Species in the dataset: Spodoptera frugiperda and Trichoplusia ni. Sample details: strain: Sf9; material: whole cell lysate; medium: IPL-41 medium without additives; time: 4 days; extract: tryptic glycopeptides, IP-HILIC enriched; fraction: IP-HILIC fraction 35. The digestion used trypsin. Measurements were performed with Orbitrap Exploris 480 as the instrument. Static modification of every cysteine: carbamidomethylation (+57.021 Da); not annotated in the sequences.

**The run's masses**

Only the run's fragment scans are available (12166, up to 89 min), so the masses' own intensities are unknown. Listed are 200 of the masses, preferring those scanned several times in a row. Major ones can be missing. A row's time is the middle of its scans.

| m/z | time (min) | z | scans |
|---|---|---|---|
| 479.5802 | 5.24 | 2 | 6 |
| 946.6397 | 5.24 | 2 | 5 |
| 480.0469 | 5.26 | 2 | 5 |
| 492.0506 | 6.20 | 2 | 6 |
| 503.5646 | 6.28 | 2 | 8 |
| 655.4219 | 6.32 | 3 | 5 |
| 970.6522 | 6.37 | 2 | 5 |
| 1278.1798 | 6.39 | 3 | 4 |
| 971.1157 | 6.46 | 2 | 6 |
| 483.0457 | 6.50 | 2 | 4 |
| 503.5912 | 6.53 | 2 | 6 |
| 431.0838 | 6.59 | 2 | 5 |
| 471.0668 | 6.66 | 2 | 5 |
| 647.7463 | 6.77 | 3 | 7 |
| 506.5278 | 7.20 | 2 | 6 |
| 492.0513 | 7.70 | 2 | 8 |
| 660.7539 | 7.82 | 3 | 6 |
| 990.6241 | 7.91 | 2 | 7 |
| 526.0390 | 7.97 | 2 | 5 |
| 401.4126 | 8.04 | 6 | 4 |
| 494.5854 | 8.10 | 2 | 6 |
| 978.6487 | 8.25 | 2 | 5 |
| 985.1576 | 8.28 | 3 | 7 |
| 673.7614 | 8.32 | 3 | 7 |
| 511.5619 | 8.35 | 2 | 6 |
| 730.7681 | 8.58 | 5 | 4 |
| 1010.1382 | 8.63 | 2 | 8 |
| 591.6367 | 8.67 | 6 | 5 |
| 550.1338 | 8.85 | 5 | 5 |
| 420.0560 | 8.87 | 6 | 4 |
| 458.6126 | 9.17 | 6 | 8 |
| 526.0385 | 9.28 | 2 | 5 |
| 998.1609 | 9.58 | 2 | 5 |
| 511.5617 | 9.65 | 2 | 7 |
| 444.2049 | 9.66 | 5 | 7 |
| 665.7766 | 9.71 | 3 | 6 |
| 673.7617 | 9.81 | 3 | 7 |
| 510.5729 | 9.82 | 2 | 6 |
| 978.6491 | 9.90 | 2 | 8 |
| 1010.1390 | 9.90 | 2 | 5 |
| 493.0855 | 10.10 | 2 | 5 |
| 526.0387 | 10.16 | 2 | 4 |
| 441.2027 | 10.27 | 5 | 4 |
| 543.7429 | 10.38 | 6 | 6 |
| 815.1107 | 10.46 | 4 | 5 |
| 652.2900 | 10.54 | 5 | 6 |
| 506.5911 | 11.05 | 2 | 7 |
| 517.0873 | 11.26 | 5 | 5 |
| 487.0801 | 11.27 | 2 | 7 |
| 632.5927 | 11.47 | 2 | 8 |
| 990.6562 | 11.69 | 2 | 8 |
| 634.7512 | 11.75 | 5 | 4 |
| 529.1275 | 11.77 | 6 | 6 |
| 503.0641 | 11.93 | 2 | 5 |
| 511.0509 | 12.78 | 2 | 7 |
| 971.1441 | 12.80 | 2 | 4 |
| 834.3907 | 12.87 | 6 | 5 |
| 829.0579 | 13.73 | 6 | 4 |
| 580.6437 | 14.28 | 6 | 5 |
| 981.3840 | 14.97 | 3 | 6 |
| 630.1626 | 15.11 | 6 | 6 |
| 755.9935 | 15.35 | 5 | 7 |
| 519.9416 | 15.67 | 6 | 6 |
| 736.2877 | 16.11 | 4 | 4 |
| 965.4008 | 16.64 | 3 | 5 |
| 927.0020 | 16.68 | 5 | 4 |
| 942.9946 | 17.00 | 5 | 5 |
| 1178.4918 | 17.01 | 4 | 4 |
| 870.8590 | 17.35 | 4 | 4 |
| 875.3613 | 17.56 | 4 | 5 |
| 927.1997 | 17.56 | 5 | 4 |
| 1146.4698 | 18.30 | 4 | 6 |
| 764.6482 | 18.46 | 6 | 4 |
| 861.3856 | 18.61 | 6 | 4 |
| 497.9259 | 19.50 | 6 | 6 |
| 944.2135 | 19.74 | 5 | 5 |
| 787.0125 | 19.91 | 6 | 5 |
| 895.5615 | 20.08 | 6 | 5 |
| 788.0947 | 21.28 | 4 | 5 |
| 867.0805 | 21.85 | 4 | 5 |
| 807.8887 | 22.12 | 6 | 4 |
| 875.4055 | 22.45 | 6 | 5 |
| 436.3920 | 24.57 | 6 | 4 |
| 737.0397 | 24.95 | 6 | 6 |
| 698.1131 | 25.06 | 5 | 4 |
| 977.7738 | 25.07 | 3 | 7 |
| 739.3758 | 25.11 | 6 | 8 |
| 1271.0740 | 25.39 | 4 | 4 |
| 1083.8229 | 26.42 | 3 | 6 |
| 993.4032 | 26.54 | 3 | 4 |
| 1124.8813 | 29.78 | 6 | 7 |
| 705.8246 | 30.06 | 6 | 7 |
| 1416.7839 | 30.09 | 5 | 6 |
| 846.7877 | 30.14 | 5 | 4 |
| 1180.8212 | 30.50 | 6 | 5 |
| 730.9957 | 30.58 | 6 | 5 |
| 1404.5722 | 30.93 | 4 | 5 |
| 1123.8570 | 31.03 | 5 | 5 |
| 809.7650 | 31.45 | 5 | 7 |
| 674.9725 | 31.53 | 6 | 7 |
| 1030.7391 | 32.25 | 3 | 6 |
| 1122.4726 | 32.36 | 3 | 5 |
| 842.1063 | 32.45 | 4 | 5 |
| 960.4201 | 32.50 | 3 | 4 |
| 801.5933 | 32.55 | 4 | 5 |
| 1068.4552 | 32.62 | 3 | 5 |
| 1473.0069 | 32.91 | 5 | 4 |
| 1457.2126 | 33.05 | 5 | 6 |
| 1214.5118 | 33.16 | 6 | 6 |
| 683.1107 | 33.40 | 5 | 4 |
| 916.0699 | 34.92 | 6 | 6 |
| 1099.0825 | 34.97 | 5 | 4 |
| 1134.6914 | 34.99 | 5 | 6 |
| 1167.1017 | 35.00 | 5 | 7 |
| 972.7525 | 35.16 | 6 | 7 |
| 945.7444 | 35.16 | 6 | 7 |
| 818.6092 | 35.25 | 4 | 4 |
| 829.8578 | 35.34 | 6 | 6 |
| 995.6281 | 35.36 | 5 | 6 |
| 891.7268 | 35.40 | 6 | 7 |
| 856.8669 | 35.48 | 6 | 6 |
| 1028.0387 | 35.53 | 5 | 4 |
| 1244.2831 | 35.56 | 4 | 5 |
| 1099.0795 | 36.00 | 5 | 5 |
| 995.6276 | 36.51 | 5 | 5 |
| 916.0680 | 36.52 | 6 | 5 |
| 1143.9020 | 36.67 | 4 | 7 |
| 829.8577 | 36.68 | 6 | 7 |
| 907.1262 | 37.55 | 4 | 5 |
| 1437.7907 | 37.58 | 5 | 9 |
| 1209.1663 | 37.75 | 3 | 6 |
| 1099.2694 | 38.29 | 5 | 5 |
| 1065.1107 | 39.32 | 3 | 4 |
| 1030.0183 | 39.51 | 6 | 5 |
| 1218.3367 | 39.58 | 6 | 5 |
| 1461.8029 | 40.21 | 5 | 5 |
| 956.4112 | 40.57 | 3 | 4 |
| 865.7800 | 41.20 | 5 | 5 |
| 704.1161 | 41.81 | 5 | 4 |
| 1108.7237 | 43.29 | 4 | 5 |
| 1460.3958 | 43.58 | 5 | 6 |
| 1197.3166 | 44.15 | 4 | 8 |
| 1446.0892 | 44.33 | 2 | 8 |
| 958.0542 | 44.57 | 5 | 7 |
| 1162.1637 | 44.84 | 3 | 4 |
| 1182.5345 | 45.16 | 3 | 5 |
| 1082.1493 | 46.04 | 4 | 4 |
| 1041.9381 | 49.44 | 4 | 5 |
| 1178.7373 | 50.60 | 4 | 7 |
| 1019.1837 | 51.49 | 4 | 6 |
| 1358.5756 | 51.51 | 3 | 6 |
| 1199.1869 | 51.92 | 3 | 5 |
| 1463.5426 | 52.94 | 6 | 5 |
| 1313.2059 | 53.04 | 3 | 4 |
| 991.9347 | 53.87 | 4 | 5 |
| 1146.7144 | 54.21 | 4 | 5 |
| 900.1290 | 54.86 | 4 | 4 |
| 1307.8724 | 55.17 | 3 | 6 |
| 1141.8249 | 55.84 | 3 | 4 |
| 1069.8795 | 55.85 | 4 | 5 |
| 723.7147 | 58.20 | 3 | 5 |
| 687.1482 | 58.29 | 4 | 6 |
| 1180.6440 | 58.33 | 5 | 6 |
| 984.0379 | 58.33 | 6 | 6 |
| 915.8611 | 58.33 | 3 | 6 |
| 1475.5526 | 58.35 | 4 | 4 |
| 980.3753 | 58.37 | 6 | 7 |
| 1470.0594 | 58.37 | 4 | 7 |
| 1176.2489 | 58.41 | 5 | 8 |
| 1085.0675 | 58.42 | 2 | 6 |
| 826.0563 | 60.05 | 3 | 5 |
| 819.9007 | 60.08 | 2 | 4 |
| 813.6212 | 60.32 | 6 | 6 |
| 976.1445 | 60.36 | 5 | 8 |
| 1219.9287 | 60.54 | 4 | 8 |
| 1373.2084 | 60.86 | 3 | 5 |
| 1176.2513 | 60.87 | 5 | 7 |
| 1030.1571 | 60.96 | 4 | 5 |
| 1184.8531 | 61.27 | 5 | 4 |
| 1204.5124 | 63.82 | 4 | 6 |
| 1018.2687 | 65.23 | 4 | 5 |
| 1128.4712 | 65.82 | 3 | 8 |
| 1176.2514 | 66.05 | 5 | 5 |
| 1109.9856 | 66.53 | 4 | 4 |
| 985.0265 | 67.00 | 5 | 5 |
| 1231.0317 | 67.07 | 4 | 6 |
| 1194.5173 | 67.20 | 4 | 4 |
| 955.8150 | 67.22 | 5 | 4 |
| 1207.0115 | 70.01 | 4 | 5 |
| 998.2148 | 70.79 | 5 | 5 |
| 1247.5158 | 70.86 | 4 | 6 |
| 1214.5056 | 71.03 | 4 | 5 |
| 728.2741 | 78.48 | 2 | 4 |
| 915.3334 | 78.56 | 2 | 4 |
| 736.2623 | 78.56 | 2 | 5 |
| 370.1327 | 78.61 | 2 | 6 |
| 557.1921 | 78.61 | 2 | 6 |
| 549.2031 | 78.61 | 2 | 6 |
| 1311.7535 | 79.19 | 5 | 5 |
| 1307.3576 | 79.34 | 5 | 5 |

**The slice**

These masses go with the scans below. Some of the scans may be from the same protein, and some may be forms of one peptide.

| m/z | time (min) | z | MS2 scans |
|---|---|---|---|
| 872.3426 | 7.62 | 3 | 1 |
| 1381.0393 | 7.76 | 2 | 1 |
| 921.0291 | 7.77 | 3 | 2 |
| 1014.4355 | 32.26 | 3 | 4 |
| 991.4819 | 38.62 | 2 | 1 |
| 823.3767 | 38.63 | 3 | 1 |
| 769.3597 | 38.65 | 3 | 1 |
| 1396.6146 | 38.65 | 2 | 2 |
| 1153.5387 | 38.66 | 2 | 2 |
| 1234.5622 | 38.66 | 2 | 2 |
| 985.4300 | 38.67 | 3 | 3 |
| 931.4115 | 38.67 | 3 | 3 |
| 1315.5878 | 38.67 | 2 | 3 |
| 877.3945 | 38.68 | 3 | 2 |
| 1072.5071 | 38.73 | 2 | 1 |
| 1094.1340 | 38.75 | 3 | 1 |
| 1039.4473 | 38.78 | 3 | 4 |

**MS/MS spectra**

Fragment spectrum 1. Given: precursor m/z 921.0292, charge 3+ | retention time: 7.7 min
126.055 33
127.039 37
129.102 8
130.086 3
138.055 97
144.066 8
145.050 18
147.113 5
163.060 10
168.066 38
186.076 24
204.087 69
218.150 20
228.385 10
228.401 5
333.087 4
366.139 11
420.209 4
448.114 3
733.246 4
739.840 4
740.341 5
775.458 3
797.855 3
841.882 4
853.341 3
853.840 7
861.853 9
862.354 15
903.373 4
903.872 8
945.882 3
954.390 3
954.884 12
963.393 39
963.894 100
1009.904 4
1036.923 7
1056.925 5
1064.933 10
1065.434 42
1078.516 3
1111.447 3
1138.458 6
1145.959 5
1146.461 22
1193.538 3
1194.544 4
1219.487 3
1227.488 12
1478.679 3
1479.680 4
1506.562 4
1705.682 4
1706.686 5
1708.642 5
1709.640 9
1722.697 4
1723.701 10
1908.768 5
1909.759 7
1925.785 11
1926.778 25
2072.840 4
Peptide matches:
  CGDDGIDDRNN[+1038.3751]ASDAK	0.90
Source protein: SFRICE_040026 (SFRICE_040026, A0A2H1WNK9)
Annotated peaks:
129.102 y1-18
130.086 y1-17
138.055 HexNAc fragment
144.066 HexNAc fragment
147.113 y1
168.066 HexNAc-2H2O
186.076 HexNAc-H2O
204.087 HexNAc
218.150 y2
333.087 b3
366.139 HexHexNAc
420.209 y4
448.114 b4
733.246 b7
861.853 Y0^2
862.354 Y0^2 M+1
963.393 Y1^2
1064.933 Y2^2
1145.959 Y3^2
1722.697 Y0
1925.785 Y1

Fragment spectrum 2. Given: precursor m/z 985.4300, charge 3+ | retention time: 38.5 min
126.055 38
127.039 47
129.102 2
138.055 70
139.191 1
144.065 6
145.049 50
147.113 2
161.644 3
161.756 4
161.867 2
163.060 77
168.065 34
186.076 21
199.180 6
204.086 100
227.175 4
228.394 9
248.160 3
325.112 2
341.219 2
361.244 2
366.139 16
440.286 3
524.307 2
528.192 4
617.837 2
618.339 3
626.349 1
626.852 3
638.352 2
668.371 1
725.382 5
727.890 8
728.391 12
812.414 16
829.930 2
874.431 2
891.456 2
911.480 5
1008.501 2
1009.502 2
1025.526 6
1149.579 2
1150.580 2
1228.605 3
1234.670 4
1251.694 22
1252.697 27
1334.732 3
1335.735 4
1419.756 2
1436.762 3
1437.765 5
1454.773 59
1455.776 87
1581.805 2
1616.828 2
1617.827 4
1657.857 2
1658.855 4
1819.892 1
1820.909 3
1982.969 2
Peptide matches:
  LLN[+1702.5813]VSSNYLTK	0.90
Source protein: SFRICE_040026 (SFRICE_040026, A0A2H1WNK9)
Annotated peaks:
129.102 y1-18
138.055 HexNAc fragment
144.065 HexNAc fragment
147.113 y1
168.065 HexNAc-2H2O
186.076 HexNAc-H2O
199.180 a2
204.086 HexNAc
227.175 b2
248.160 y2
341.219 b3
361.244 y3
366.139 HexHexNAc
440.286 b4
524.307 y4
528.192 Hex2HexNAc
626.349 Y0^2
638.352 y5
725.382 y6
727.890 Y1^2
728.391 b7
812.414 y7
874.431 b8-17
891.456 b8
911.480 y8
1008.501 y9-17
1009.502 y9-17 M+1
1025.526 y9
1251.694 Y0
1252.697 Y0 M+1
1454.773 Y1
1455.776 Y1 M+1
1657.857 Y2
1658.855 Y2 M+1
1819.892 Y3

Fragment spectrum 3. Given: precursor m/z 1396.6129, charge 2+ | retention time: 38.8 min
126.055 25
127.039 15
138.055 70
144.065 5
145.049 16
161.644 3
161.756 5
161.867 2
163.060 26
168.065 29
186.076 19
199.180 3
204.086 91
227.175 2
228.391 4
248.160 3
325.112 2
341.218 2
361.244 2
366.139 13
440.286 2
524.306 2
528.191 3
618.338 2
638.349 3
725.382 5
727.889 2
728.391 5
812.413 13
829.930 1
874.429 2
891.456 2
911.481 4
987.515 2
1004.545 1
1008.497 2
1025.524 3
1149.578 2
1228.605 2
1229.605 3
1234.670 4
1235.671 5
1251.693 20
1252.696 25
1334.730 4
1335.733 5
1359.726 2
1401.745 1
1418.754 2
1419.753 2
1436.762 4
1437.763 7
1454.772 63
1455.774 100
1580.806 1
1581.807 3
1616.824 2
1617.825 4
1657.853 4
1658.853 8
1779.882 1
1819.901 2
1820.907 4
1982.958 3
Peptide matches:
  LLN[+1540.5285]VSSNYLTK	0.90
Source protein: SFRICE_040026 (SFRICE_040026, A0A2H1WNK9)
Annotated peaks:
138.055 HexNAc fragment
144.065 HexNAc fragment
168.065 HexNAc-2H2O
186.076 HexNAc-H2O
199.180 a2
204.086 HexNAc
227.175 b2
248.160 y2
341.218 b3
361.244 y3
366.139 HexHexNAc
440.286 b4
524.306 y4
528.191 Hex2HexNAc
638.349 y5
725.382 y6
727.889 Y1^2
728.391 b7
812.413 y7
874.429 b8-17
891.456 b8
911.481 y8
987.515 b9-17
1004.545 b9
1008.497 y9-17
1025.524 y9
1251.693 Y0
1252.696 Y0 M+1
1454.772 Y1
1455.774 Y1 M+1
1657.853 Y2
1819.901 Y3

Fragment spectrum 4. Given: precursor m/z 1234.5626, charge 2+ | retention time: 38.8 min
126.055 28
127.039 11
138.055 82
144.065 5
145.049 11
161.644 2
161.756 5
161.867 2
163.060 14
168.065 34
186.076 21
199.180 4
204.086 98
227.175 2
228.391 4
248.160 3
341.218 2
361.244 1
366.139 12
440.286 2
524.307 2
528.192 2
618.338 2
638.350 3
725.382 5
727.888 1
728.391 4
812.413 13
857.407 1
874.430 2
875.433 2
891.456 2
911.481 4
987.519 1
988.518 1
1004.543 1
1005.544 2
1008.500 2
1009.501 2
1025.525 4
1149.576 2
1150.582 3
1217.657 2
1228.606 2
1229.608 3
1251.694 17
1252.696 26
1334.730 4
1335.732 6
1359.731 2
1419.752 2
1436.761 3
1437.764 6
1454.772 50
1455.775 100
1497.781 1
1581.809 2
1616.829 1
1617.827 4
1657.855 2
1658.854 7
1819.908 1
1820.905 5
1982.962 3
Peptide matches:
  LLN[+1216.4229]VSSNYLTK	0.90
Source protein: SFRICE_040026 (SFRICE_040026, A0A2H1WNK9)
Annotated peaks:
138.055 HexNAc fragment
144.065 HexNAc fragment
168.065 HexNAc-2H2O
186.076 HexNAc-H2O
199.180 a2
204.086 HexNAc
227.175 b2
248.160 y2
341.218 b3
361.244 y3
366.139 HexHexNAc
440.286 b4
524.307 y4
528.192 Hex2HexNAc
638.350 y5
725.382 y6
727.888 Y1^2
728.391 b7
812.413 y7
874.430 b8-17
875.433 b8-17 M+1
891.456 b8
911.481 y8
987.519 b9-17
988.518 b9-17 M+1
1004.543 b9
1005.544 b9 M+1
1008.500 y9-17
1009.501 y9-17 M+1
1025.525 y9
1251.694 Y0
1454.772 Y1
1657.855 Y2
1819.908 Y3

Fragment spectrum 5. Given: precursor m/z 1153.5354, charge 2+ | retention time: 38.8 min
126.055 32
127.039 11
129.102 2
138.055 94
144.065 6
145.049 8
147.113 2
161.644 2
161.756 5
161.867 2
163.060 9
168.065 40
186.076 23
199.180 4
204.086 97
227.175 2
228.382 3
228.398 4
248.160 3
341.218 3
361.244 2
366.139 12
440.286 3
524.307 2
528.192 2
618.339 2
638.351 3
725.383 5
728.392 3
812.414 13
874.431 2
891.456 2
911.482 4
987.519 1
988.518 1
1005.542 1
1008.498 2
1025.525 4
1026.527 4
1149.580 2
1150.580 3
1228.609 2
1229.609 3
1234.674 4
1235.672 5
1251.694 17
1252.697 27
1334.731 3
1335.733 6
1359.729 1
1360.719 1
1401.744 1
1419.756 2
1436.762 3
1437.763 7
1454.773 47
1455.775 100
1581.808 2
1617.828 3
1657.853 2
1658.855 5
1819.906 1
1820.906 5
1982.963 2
Peptide matches:
  LLN[+1054.3700]VSSNYLTK	0.90
Source protein: SFRICE_040026 (SFRICE_040026, A0A2H1WNK9)
Annotated peaks:
129.102 y1-18
138.055 HexNAc fragment
144.065 HexNAc fragment
147.113 y1
168.065 HexNAc-2H2O
186.076 HexNAc-H2O
199.180 a2
204.086 HexNAc
227.175 b2
248.160 y2
341.218 b3
361.244 y3
366.139 HexHexNAc
440.286 b4
524.307 y4
528.192 Hex2HexNAc
638.351 y5
725.383 y6
728.392 b7
812.414 y7
874.431 b8-17
891.456 b8
911.482 y8
987.519 b9-17
988.518 b9-17 M+1
1008.498 y9-17
1025.525 y9
1026.527 y9 M+1
1251.694 Y0
1454.773 Y1
1657.853 Y2
1819.906 Y3

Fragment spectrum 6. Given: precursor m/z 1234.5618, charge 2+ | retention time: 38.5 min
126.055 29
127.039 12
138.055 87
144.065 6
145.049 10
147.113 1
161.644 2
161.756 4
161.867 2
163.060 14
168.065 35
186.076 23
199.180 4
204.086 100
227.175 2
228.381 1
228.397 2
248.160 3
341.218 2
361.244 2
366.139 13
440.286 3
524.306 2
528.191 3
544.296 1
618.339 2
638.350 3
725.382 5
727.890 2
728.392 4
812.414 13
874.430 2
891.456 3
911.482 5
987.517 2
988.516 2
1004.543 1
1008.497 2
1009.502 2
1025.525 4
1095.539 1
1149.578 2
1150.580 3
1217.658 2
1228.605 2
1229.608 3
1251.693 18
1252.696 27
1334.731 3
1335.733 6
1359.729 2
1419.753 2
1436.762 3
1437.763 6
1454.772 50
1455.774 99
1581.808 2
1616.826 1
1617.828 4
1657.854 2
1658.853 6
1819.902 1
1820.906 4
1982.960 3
Peptide matches:
  LLN[+1216.4229]VSSNYLTK	0.90
Source protein: SFRICE_040026 (SFRICE_040026, A0A2H1WNK9)
Annotated peaks:
138.055 HexNAc fragment
144.065 HexNAc fragment
147.113 y1
168.065 HexNAc-2H2O
186.076 HexNAc-H2O
199.180 a2
204.086 HexNAc
227.175 b2
248.160 y2
341.218 b3
361.244 y3
366.139 HexHexNAc
440.286 b4
524.306 y4
528.191 Hex2HexNAc
638.350 y5
725.382 y6
727.890 Y1^2
728.392 b7
812.414 y7
874.430 b8-17
891.456 b8
911.482 y8
987.517 b9-17
988.516 b9-17 M+1
1004.543 b9
1008.497 y9-17
1025.525 y9
1251.693 Y0
1252.696 Y0 M+1
1454.772 Y1
1657.854 Y2
1819.902 Y3

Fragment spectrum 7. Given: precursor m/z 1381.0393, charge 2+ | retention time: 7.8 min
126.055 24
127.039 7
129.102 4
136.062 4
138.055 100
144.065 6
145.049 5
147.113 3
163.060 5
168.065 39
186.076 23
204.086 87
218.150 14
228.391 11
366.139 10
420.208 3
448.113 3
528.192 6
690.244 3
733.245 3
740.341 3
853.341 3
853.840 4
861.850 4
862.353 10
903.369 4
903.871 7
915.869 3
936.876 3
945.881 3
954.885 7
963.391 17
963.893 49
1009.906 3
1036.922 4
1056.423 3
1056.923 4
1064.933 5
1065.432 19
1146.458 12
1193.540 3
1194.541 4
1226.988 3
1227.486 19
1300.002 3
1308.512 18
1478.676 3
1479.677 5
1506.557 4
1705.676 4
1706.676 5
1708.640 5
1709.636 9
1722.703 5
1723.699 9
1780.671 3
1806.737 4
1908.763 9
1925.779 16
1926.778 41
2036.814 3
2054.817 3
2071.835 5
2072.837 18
Peptide matches:
  CGDDGIDDRNN[+1038.3751]ASDAK	0.90
Source protein: SFRICE_040026 (SFRICE_040026, A0A2H1WNK9)
Annotated peaks:
129.102 y1-18
138.055 HexNAc fragment
144.065 HexNAc fragment
147.113 y1
168.065 HexNAc-2H2O
186.076 HexNAc-H2O
204.086 HexNAc
218.150 y2
366.139 HexHexNAc
420.208 y4
448.113 b4
528.192 Hex2HexNAc
733.245 b7
861.850 Y0^2
963.391 Y1^2
1064.933 Y2^2
1226.988 Y4^2
1722.703 Y0
1723.699 Y0 M+1
1925.779 Y1
2071.835 Y1+Fuc

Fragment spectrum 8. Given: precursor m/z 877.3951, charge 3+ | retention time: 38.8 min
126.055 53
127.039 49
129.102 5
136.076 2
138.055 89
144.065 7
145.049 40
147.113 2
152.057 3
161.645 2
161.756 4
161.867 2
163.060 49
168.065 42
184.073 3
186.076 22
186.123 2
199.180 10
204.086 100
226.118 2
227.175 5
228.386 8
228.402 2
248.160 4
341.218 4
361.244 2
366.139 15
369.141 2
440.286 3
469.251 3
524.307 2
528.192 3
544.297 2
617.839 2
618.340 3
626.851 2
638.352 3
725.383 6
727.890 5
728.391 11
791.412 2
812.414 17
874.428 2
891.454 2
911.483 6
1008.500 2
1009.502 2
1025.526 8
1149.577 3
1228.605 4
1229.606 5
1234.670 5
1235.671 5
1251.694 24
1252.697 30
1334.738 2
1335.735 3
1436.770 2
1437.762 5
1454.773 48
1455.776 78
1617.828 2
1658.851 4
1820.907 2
Peptide matches:
  LLN[+1378.4757]VSSNYLTK	0.90
Source protein: SFRICE_040026 (SFRICE_040026, A0A2H1WNK9)
Annotated peaks:
129.102 y1-18
136.076 Imm-Y
138.055 HexNAc fragment
144.065 HexNAc fragment
147.113 y1
168.065 HexNAc-2H2O
186.076 HexNAc-H2O
199.180 a2
204.086 HexNAc
227.175 b2
248.160 y2
341.218 b3
361.244 y3
366.139 HexHexNAc
440.286 b4
524.307 y4
528.192 Hex2HexNAc
638.352 y5
725.383 y6
727.890 Y1^2
728.391 b7
812.414 y7
874.428 b8-17
891.454 b8
911.483 y8
1008.500 y9-17
1009.502 y9-17 M+1
1025.526 y9
1251.694 Y0
1252.697 Y0 M+1
1454.773 Y1
1455.776 Y1 M+1

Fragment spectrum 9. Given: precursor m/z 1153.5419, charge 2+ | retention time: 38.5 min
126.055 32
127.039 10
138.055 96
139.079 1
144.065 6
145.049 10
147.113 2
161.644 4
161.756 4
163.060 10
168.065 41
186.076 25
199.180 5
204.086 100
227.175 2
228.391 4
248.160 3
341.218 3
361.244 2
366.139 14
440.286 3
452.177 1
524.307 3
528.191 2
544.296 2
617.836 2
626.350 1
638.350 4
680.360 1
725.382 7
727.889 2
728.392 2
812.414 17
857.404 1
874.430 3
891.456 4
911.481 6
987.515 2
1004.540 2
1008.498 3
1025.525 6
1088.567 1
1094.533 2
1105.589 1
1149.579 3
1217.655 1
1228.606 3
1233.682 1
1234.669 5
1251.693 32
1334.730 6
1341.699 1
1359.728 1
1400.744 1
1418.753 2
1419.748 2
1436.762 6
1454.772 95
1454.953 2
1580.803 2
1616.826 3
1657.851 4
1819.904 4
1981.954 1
Peptide matches:
  LLN[+1054.3700]VSSNYLTK	0.90
Source protein: SFRICE_040026 (SFRICE_040026, A0A2H1WNK9)
Annotated peaks:
138.055 HexNAc fragment
144.065 HexNAc fragment
147.113 y1
168.065 HexNAc-2H2O
186.076 HexNAc-H2O
199.180 a2
204.086 HexNAc
227.175 b2
248.160 y2
341.218 b3
361.244 y3
366.139 HexHexNAc
440.286 b4
452.177 int SSNY
524.307 y4
528.191 Hex2HexNAc
626.350 Y0^2
638.350 y5
725.382 y6
727.889 Y1^2
728.392 b7
812.414 y7
874.430 b8-17
891.456 b8
911.481 y8
987.515 b9-17
1004.540 b9
1008.498 y9-17
1025.525 y9
1088.567 b10-17
1105.589 b10
1251.693 Y0
1454.772 Y1
1657.851 Y2
1819.904 Y3
1981.954 Y4

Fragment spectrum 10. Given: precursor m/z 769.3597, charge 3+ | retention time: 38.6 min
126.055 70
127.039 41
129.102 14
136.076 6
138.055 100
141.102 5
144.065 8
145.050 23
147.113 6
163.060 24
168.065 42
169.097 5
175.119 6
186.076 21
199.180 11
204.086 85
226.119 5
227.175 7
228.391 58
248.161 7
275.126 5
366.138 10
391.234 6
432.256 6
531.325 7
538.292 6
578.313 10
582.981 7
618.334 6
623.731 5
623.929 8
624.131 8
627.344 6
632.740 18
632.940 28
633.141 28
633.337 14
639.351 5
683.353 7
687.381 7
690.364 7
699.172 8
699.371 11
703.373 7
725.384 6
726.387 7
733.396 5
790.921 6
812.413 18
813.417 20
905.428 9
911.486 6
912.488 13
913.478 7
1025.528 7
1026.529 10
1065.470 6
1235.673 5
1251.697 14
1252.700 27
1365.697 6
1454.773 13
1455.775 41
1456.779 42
Peptide matches:
  LLN[+1054.3700]VSSNYLTK	0.90
Source protein: SFRICE_040026 (SFRICE_040026, A0A2H1WNK9)
Annotated peaks:
129.102 y1-18
136.076 Imm-Y
138.055 HexNAc fragment
144.065 HexNAc fragment
147.113 y1
168.065 HexNAc-2H2O
186.076 HexNAc-H2O
199.180 a2
204.086 HexNAc
227.175 b2
248.161 y2
366.138 HexHexNAc
725.384 y6
812.413 y7
911.486 y8
1025.528 y9
1251.697 Y0
1454.773 Y1

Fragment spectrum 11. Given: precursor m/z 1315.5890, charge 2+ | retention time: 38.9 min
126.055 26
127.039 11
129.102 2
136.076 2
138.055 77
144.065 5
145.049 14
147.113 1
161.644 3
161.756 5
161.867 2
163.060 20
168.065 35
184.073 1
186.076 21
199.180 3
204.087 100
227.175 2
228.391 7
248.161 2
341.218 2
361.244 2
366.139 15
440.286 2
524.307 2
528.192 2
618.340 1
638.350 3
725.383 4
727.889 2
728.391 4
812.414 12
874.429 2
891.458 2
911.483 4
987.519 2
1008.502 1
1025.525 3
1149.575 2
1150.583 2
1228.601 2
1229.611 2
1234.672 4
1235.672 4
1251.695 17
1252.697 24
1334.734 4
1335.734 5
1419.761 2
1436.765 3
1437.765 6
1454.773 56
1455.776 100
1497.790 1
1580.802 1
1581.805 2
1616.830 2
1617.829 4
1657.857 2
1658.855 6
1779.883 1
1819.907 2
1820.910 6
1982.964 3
Peptide matches:
  LLN[+1378.4757]VSSNYLTK	0.90
Source protein: SFRICE_040026 (SFRICE_040026, A0A2H1WNK9)
Annotated peaks:
129.102 y1-18
136.076 Imm-Y
138.055 HexNAc fragment
144.065 HexNAc fragment
147.113 y1
168.065 HexNAc-2H2O
186.076 HexNAc-H2O
199.180 a2
204.087 HexNAc
227.175 b2
248.161 y2
341.218 b3
361.244 y3
366.139 HexHexNAc
440.286 b4
524.307 y4
528.192 Hex2HexNAc
638.350 y5
725.383 y6
727.889 Y1^2
728.391 b7
812.414 y7
874.429 b8-17
891.458 b8
911.483 y8
987.519 b9-17
1008.502 y9-17
1025.525 y9
1251.695 Y0
1252.697 Y0 M+1
1454.773 Y1
1455.776 Y1 M+1
1657.857 Y2
1819.907 Y3

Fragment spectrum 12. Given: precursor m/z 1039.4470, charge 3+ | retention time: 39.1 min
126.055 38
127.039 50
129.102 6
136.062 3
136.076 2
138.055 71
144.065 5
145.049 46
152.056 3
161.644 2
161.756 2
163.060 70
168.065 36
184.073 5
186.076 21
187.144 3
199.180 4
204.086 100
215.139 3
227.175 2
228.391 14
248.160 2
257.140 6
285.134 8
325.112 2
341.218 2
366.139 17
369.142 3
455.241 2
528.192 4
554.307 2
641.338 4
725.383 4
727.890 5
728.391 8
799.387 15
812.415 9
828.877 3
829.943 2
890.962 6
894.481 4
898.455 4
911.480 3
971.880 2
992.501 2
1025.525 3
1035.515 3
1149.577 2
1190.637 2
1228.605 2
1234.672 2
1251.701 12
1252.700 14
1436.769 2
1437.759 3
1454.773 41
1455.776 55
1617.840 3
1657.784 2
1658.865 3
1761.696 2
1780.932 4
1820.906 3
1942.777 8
Peptide matches:
  LLN[+1864.6342]VSSNYLTK	0.90
Source protein: SFRICE_040026 (SFRICE_040026, A0A2H1WNK9)
Annotated peaks:
129.102 y1-18
136.076 Imm-Y
138.055 HexNAc fragment
144.065 HexNAc fragment
168.065 HexNAc-2H2O
186.076 HexNAc-H2O
187.144 int LT-28
199.180 a2
204.086 HexNAc
215.139 int LT
227.175 b2
248.160 y2
341.218 b3
366.139 HexHexNAc
528.192 Hex2HexNAc
725.383 y6
727.890 Y1^2
728.391 b7
812.415 y7
911.480 y8
1025.525 y9
1251.701 Y0
1252.700 Y0 M+1
1454.773 Y1
1455.776 Y1 M+1

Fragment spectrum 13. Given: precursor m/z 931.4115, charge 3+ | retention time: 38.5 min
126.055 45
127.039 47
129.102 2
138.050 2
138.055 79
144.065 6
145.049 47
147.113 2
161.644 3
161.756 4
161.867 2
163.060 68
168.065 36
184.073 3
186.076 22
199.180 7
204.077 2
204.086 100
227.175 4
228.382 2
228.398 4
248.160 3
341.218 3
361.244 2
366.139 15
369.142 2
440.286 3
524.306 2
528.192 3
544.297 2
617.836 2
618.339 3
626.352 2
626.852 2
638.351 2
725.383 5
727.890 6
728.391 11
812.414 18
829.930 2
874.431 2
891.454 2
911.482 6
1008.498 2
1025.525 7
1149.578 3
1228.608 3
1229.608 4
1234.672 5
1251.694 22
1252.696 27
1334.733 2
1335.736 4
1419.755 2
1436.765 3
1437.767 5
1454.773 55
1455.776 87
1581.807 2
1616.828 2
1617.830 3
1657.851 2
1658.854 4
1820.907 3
Peptide matches:
  LLN[+1540.5285]VSSNYLTK	0.90
Source protein: SFRICE_040026 (SFRICE_040026, A0A2H1WNK9)
Annotated peaks:
129.102 y1-18
138.055 HexNAc fragment
144.065 HexNAc fragment
147.113 y1
168.065 HexNAc-2H2O
186.076 HexNAc-H2O
199.180 a2
204.086 HexNAc
227.175 b2
248.160 y2
341.218 b3
361.244 y3
366.139 HexHexNAc
440.286 b4
524.306 y4
528.192 Hex2HexNAc
626.352 Y0^2
626.852 Y0^2 M+1
638.351 y5
725.383 y6
727.890 Y1^2
728.391 b7
812.414 y7
874.431 b8-17
891.454 b8
911.482 y8
1008.498 y9-17
1025.525 y9
1251.694 Y0
1252.696 Y0 M+1
1454.773 Y1
1455.776 Y1 M+1
1657.851 Y2
1658.854 Y2 M+1

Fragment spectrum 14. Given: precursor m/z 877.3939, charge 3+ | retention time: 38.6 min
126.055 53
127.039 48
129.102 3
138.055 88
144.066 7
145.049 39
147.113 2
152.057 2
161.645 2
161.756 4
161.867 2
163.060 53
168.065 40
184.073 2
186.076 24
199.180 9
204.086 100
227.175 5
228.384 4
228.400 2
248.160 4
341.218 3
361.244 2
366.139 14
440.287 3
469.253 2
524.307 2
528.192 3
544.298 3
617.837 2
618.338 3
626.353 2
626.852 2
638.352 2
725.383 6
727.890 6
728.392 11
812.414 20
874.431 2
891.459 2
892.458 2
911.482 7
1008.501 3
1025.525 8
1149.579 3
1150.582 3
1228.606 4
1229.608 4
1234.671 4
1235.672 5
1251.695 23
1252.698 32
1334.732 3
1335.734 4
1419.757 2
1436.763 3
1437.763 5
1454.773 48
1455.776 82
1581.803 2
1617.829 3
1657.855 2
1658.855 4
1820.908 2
Peptide matches:
  LLN[+1378.4757]VSSNYLTK	0.90
Source protein: SFRICE_040026 (SFRICE_040026, A0A2H1WNK9)
Annotated peaks:
129.102 y1-18
138.055 HexNAc fragment
144.066 HexNAc fragment
147.113 y1
168.065 HexNAc-2H2O
186.076 HexNAc-H2O
199.180 a2
204.086 HexNAc
227.175 b2
248.160 y2
341.218 b3
361.244 y3
366.139 HexHexNAc
440.287 b4
524.307 y4
528.192 Hex2HexNAc
626.353 Y0^2
626.852 Y0^2 M+1
638.352 y5
725.383 y6
727.890 Y1^2
728.392 b7
812.414 y7
874.431 b8-17
891.459 b8
892.458 b8 M+1
911.482 y8
1008.501 y9-17
1025.525 y9
1251.695 Y0
1252.698 Y0 M+1
1454.773 Y1
1455.776 Y1 M+1
1657.855 Y2

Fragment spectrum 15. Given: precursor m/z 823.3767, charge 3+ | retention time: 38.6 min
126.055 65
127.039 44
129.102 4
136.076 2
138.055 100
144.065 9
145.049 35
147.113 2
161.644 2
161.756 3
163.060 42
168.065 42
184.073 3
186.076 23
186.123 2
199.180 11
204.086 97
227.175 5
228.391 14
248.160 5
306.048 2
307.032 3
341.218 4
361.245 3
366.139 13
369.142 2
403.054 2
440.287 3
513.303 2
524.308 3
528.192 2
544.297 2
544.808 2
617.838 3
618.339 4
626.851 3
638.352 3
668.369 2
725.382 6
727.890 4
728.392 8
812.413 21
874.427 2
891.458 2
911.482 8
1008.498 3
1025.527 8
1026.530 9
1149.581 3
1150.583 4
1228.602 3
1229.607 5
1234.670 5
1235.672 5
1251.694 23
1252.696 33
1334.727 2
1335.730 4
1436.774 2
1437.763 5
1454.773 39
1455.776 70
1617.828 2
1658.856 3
Peptide matches:
  LLN[+1216.4229]VSSNYLTK	0.90
Source protein: SFRICE_040026 (SFRICE_040026, A0A2H1WNK9)
Annotated peaks:
129.102 y1-18
136.076 Imm-Y
138.055 HexNAc fragment
144.065 HexNAc fragment
147.113 y1
168.065 HexNAc-2H2O
186.076 HexNAc-H2O
199.180 a2
204.086 HexNAc
227.175 b2
248.160 y2
341.218 b3
361.245 y3
366.139 HexHexNAc
440.287 b4
524.308 y4
528.192 Hex2HexNAc
638.352 y5
725.382 y6
727.890 Y1^2
728.392 b7
812.413 y7
874.427 b8-17
891.458 b8
911.482 y8
1008.498 y9-17
1025.527 y9
1026.530 y9 M+1
1251.694 Y0
1252.696 Y0 M+1
1454.773 Y1

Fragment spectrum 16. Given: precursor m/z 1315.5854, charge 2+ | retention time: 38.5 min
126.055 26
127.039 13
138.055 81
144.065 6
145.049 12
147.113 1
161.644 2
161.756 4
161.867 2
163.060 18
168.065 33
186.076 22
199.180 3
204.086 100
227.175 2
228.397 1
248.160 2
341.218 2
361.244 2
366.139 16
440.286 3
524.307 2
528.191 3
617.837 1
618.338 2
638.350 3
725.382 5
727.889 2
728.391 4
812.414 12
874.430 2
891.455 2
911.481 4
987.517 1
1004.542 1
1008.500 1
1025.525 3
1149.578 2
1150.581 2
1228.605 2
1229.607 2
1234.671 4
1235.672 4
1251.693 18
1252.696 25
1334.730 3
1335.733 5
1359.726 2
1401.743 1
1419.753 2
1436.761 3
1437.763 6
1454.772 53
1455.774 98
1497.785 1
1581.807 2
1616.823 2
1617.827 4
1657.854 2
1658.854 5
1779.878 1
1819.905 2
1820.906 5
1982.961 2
Peptide matches:
  LLN[+1378.4757]VSSNYLTK	0.90
Source protein: SFRICE_040026 (SFRICE_040026, A0A2H1WNK9)
Annotated peaks:
138.055 HexNAc fragment
144.065 HexNAc fragment
147.113 y1
168.065 HexNAc-2H2O
186.076 HexNAc-H2O
199.180 a2
204.086 HexNAc
227.175 b2
248.160 y2
341.218 b3
361.244 y3
366.139 HexHexNAc
440.286 b4
524.307 y4
528.191 Hex2HexNAc
638.350 y5
725.382 y6
727.889 Y1^2
728.391 b7
812.414 y7
874.430 b8-17
891.455 b8
911.481 y8
987.517 b9-17
1004.542 b9
1008.500 y9-17
1025.525 y9
1251.693 Y0
1252.696 Y0 M+1
1454.772 Y1
1657.854 Y2
1819.905 Y3

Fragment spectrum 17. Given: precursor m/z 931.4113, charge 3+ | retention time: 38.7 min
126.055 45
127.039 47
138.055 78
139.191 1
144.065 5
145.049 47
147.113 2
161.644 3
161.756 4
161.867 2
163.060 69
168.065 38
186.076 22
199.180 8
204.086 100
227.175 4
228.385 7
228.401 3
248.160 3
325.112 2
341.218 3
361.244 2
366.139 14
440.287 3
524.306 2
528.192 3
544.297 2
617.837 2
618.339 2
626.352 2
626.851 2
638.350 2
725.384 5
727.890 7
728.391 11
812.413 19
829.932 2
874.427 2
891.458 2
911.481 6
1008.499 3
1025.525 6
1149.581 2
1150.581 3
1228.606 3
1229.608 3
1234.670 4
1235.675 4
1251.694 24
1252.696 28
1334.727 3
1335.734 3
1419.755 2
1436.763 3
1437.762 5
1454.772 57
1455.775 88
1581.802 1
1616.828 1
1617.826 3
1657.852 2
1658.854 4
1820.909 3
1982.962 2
Peptide matches:
  LLN[+1540.5285]VSSNYLTK	0.90
Source protein: SFRICE_040026 (SFRICE_040026, A0A2H1WNK9)
Annotated peaks:
138.055 HexNAc fragment
144.065 HexNAc fragment
147.113 y1
168.065 HexNAc-2H2O
186.076 HexNAc-H2O
199.180 a2
204.086 HexNAc
227.175 b2
248.160 y2
341.218 b3
361.244 y3
366.139 HexHexNAc
440.287 b4
524.306 y4
528.192 Hex2HexNAc
626.352 Y0^2
626.851 Y0^2 M+1
638.350 y5
725.384 y6
727.890 Y1^2
728.391 b7
812.413 y7
874.427 b8-17
891.458 b8
911.481 y8
1008.499 y9-17
1025.525 y9
1251.694 Y0
1252.696 Y0 M+1
1454.772 Y1
1455.775 Y1 M+1
1657.852 Y2
1658.854 Y2 M+1

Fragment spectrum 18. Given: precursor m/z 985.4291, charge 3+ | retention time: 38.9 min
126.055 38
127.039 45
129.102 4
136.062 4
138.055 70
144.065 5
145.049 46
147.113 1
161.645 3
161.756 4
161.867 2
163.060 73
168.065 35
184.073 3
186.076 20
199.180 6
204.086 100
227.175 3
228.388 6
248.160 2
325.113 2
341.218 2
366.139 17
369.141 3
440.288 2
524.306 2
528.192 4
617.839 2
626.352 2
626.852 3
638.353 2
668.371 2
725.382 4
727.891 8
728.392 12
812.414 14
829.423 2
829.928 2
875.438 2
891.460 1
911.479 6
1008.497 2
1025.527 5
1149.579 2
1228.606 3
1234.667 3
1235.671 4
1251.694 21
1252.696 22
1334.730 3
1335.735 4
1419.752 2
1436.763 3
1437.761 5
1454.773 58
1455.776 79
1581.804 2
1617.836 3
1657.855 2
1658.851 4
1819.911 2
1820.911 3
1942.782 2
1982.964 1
Peptide matches:
  LLN[+1702.5813]VSSNYLTK	0.90
Source protein: SFRICE_040026 (SFRICE_040026, A0A2H1WNK9)
Annotated peaks:
129.102 y1-18
138.055 HexNAc fragment
144.065 HexNAc fragment
147.113 y1
168.065 HexNAc-2H2O
186.076 HexNAc-H2O
199.180 a2
204.086 HexNAc
227.175 b2
248.160 y2
341.218 b3
366.139 HexHexNAc
440.288 b4
524.306 y4
528.192 Hex2HexNAc
626.352 Y0^2
626.852 Y0^2 M+1
638.353 y5
725.382 y6
727.891 Y1^2
728.392 b7
812.414 y7
829.423 Y2^2
829.928 Y2^2 M+1
891.460 b8
911.479 y8
1008.497 y9-17
1025.527 y9
1251.694 Y0
1252.696 Y0 M+1
1454.773 Y1
1455.776 Y1 M+1
1657.855 Y2
1658.851 Y2 M+1
1819.911 Y3
1820.911 Y3 M+1

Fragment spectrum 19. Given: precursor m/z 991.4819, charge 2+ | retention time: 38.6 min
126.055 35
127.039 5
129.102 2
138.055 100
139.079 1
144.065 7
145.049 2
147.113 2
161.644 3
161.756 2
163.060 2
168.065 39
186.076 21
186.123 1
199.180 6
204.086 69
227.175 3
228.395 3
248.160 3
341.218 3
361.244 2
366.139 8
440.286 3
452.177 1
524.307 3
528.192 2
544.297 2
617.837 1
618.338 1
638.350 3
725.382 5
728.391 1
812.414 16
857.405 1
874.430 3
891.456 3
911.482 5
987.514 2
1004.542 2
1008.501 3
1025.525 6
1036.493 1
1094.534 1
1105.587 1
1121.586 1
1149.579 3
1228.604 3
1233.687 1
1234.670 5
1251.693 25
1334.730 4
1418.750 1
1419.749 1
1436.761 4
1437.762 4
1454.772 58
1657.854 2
Peptide matches:
  LLN[+730.2644]VSSNYLTK	0.90
Source protein: SFRICE_040026 (SFRICE_040026, A0A2H1WNK9)
Annotated peaks:
129.102 y1-18
138.055 HexNAc fragment
144.065 HexNAc fragment
147.113 y1
168.065 HexNAc-2H2O
186.076 HexNAc-H2O
199.180 a2
204.086 HexNAc
227.175 b2
248.160 y2
341.218 b3
361.244 y3
366.139 HexHexNAc
440.286 b4
452.177 int SSNY
524.307 y4
528.192 Hex2HexNAc
638.350 y5
725.382 y6
728.391 b7
812.414 y7
874.430 b8-17
891.456 b8
911.482 y8
987.514 b9-17
1004.542 b9
1008.501 y9-17
1025.525 y9
1105.587 b10
1121.586 y10-17
1251.693 Y0
1454.772 Y1
1657.854 Y2

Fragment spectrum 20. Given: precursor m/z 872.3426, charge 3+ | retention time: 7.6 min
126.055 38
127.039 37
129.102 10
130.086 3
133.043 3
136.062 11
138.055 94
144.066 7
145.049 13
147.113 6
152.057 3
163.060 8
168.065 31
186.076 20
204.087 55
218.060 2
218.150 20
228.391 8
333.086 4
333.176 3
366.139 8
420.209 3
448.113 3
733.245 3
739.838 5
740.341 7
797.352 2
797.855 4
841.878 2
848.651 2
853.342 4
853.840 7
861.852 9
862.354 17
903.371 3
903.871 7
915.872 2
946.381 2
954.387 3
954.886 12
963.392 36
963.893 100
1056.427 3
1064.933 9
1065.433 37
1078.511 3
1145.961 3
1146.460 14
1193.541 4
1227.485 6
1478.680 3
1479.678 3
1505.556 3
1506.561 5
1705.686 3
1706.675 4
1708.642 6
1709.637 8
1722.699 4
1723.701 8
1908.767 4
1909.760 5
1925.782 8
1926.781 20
Peptide matches:
  CGDDGIDDRNN[+892.3172]ASDAK	0.90
Source protein: SFRICE_040026 (SFRICE_040026, A0A2H1WNK9)
Annotated peaks:
129.102 y1-18
130.086 y1-17
133.043 a1
138.055 HexNAc fragment
144.066 HexNAc fragment
147.113 y1
168.065 HexNAc-2H2O
186.076 HexNAc-H2O
204.087 HexNAc
218.060 b2
218.150 y2
333.086 b3
333.176 y3
366.139 HexHexNAc
420.209 y4
448.113 b4
733.245 b7
861.852 Y0^2
862.354 Y0^2 M+1
963.392 Y1^2
1064.933 Y2^2
1145.961 Y3^2
1505.556 b14
1722.699 Y0
1925.782 Y1

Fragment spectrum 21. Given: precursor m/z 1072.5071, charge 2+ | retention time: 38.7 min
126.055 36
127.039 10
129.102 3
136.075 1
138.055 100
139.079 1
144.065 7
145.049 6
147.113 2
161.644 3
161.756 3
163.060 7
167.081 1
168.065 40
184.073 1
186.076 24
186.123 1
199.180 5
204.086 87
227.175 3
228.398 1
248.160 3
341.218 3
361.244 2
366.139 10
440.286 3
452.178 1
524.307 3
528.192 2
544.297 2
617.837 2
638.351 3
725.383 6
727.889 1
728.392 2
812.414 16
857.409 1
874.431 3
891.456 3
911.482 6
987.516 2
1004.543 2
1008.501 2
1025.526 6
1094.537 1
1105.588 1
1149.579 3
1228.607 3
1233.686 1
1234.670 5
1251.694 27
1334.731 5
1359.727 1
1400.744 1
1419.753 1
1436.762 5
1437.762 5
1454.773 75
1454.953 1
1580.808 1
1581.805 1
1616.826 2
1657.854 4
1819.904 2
Peptide matches:
  LLN[+892.3172]VSSNYLTK	0.90
Source protein: SFRICE_040026 (SFRICE_040026, A0A2H1WNK9)
Annotated peaks:
129.102 y1-18
136.075 Imm-Y
138.055 HexNAc fragment
144.065 HexNAc fragment
147.113 y1
168.065 HexNAc-2H2O
186.076 HexNAc-H2O
199.180 a2
204.086 HexNAc
227.175 b2
248.160 y2
341.218 b3
361.244 y3
366.139 HexHexNAc
440.286 b4
452.178 int SSNY
524.307 y4
528.192 Hex2HexNAc
638.351 y5
725.383 y6
727.889 Y1^2
728.392 b7
812.414 y7
874.431 b8-17
891.456 b8
911.482 y8
987.516 b9-17
1004.543 b9
1008.501 y9-17
1025.526 y9
1105.588 b10
1251.694 Y0
1454.773 Y1
1657.854 Y2
1819.904 Y3

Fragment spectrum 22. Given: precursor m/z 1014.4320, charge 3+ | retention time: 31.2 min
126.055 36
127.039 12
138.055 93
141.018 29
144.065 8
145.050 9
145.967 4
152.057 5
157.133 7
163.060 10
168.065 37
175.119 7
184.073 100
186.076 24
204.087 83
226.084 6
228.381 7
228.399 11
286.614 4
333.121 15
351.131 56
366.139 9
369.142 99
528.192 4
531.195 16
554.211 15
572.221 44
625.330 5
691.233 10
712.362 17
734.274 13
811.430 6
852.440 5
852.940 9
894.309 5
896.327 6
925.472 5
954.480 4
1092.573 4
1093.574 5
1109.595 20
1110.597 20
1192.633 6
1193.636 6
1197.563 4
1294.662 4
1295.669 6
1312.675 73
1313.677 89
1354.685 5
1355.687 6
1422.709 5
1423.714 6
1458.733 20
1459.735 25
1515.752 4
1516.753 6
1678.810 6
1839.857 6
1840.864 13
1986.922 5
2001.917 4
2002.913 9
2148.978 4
Peptide matches:
  AIN[+1930.6923]VSSYTVR isolated at M+1	0.90
Source protein: SFRICE_040026 (SFRICE_040026, A0A2H1WNK9)
Annotated peaks:
138.055 HexNAc fragment
144.065 HexNAc fragment
157.133 a2
168.065 HexNAc-2H2O
175.119 y1
186.076 HexNAc-H2O
204.087 HexNAc
366.139 HexHexNAc
528.192 Hex2HexNAc
625.330 y5
712.362 y6
811.430 y7
925.472 y8
1109.595 Y0
1110.597 Y0 M+1
1312.675 Y1
1313.677 Y1 M+1
1458.733 Y1+Fuc
1459.735 Y1+Fuc M+1
1515.752 Y2
1516.753 Y2 M+1
1839.857 Y4
1840.864 Y4 M+1
2001.917 Y5
2002.913 Y5 M+1

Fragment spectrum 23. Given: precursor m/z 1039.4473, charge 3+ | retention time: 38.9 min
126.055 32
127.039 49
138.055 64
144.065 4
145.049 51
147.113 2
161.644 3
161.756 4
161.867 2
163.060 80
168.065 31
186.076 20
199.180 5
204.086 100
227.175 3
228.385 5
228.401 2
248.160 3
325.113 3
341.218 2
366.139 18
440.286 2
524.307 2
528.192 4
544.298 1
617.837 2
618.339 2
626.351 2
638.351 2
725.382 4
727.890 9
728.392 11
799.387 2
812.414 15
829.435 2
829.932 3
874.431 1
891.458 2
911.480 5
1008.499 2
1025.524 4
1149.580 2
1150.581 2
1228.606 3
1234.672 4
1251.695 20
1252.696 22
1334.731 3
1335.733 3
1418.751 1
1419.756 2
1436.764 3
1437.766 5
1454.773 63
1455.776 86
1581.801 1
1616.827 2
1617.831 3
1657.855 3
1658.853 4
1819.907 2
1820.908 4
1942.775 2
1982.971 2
Peptide matches:
  LLN[+1864.6342]VSSNYLTK	0.90
Source protein: SFRICE_040026 (SFRICE_040026, A0A2H1WNK9)
Annotated peaks:
138.055 HexNAc fragment
144.065 HexNAc fragment
147.113 y1
168.065 HexNAc-2H2O
186.076 HexNAc-H2O
199.180 a2
204.086 HexNAc
227.175 b2
248.160 y2
341.218 b3
366.139 HexHexNAc
440.286 b4
524.307 y4
528.192 Hex2HexNAc
626.351 Y0^2
638.351 y5
725.382 y6
727.890 Y1^2
728.392 b7
812.414 y7
829.435 Y2^2
874.431 b8-17
891.458 b8
911.480 y8
1008.499 y9-17
1025.524 y9
1251.695 Y0
1252.696 Y0 M+1
1454.773 Y1
1455.776 Y1 M+1
1657.855 Y2
1658.853 Y2 M+1
1819.907 Y3
1820.908 Y3 M+1

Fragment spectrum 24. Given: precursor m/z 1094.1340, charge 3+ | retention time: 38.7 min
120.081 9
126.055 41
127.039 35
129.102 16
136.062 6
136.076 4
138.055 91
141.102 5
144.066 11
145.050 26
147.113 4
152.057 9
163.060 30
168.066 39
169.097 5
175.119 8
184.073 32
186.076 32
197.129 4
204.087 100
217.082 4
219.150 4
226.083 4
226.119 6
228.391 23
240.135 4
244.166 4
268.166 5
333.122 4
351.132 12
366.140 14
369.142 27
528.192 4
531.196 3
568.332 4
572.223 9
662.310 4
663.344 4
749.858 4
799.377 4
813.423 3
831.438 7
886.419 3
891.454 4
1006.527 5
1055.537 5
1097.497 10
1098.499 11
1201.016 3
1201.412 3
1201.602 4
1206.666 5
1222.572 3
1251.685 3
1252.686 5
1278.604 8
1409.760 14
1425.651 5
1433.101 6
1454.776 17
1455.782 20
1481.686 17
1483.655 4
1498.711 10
Peptide matches:
  LLN[+2026.6870]VSSNYLTK isolated at M+2	0.90
Source protein: SFRICE_040026 (SFRICE_040026, A0A2H1WNK9)
Annotated peaks:
129.102 y1-18
136.076 Imm-Y
138.055 HexNAc fragment
144.066 HexNAc fragment
147.113 y1
168.066 HexNAc-2H2O
186.076 HexNAc-H2O
204.087 HexNAc
366.140 HexHexNAc
528.192 Hex2HexNAc
891.454 b8
1251.685 Y0
1252.686 Y0 M+1
1454.776 Y1
1455.782 Y1 M+1

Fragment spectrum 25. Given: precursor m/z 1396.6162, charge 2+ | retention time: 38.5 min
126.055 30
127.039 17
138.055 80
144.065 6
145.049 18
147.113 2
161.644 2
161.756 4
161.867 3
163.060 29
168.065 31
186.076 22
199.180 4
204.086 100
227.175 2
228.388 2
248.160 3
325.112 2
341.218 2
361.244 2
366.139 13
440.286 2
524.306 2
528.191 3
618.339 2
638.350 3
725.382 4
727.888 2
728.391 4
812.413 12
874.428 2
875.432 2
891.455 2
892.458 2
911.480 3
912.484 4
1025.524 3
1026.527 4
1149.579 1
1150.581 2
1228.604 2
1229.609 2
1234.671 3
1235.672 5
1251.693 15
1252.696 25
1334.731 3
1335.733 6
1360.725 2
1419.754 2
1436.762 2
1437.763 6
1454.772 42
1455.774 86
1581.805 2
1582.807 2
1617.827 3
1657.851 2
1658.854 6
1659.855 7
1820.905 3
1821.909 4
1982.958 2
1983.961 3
Peptide matches:
  LLN[+1540.5285]VSSNYLTK	0.90
Source protein: SFRICE_040026 (SFRICE_040026, A0A2H1WNK9)
Annotated peaks:
138.055 HexNAc fragment
144.065 HexNAc fragment
147.113 y1
168.065 HexNAc-2H2O
186.076 HexNAc-H2O
199.180 a2
204.086 HexNAc
227.175 b2
248.160 y2
341.218 b3
361.244 y3
366.139 HexHexNAc
440.286 b4
524.306 y4
528.191 Hex2HexNAc
638.350 y5
725.382 y6
727.888 Y1^2
728.391 b7
812.413 y7
874.428 b8-17
875.432 b8-17 M+1
891.455 b8
892.458 b8 M+1
911.480 y8
912.484 y8 M+1
1025.524 y9
1026.527 y9 M+1
1251.693 Y0
1454.772 Y1
1657.851 Y2

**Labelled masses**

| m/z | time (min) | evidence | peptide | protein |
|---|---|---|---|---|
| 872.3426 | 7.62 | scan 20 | CGDDGIDDRNN[+892.3172]ASDAK | SFRICE_040026 (A0A2H1WNK9) |
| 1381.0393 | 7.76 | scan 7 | CGDDGIDDRNN[+1038.3751]ASDAK | SFRICE_040026 (A0A2H1WNK9) |
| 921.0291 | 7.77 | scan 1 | CGDDGIDDRNN[+1038.3751]ASDAK | SFRICE_040026 (A0A2H1WNK9) |
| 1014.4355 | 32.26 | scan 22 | AIN[+1930.6923]VSSYTVR isolated at M+1 | SFRICE_040026 (A0A2H1WNK9) |
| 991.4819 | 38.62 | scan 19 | LLN[+730.2644]VSSNYLTK | SFRICE_040026 (A0A2H1WNK9) |
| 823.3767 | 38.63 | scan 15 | LLN[+1216.4229]VSSNYLTK | SFRICE_040026 (A0A2H1WNK9) |
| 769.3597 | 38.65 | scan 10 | LLN[+1054.3700]VSSNYLTK | SFRICE_040026 (A0A2H1WNK9) |
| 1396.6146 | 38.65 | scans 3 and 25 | LLN[+1540.5285]VSSNYLTK | SFRICE_040026 (A0A2H1WNK9) |
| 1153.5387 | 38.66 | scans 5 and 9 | LLN[+1054.3700]VSSNYLTK | SFRICE_040026 (A0A2H1WNK9) |
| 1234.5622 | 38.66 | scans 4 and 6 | LLN[+1216.4229]VSSNYLTK | SFRICE_040026 (A0A2H1WNK9) |
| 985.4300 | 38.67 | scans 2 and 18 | LLN[+1702.5813]VSSNYLTK | SFRICE_040026 (A0A2H1WNK9) |
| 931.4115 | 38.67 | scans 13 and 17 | LLN[+1540.5285]VSSNYLTK | SFRICE_040026 (A0A2H1WNK9) |
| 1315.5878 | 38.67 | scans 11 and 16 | LLN[+1378.4757]VSSNYLTK | SFRICE_040026 (A0A2H1WNK9) |
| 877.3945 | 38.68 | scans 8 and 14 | LLN[+1378.4757]VSSNYLTK | SFRICE_040026 (A0A2H1WNK9) |
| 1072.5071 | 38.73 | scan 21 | LLN[+892.3172]VSSNYLTK | SFRICE_040026 (A0A2H1WNK9) |
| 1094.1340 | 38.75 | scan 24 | LLN[+2026.6870]VSSNYLTK isolated at M+2 | SFRICE_040026 (A0A2H1WNK9) |
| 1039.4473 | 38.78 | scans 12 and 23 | LLN[+1864.6342]VSSNYLTK | SFRICE_040026 (A0A2H1WNK9) |

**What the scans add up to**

- Scans 1, 2, 3, 4, 5, 6, 7, 8, 9, 10, 11, 12, 13, 14, 15, 16, 17, 18, 19, 20, 21, 22, 23, 24 and 25: 3 peptides of SFRICE_040026 (SFRICE_040026, A0A2H1WNK9). These scans cover residues 724-734, 817-826 and 847-862 of its 938 residues.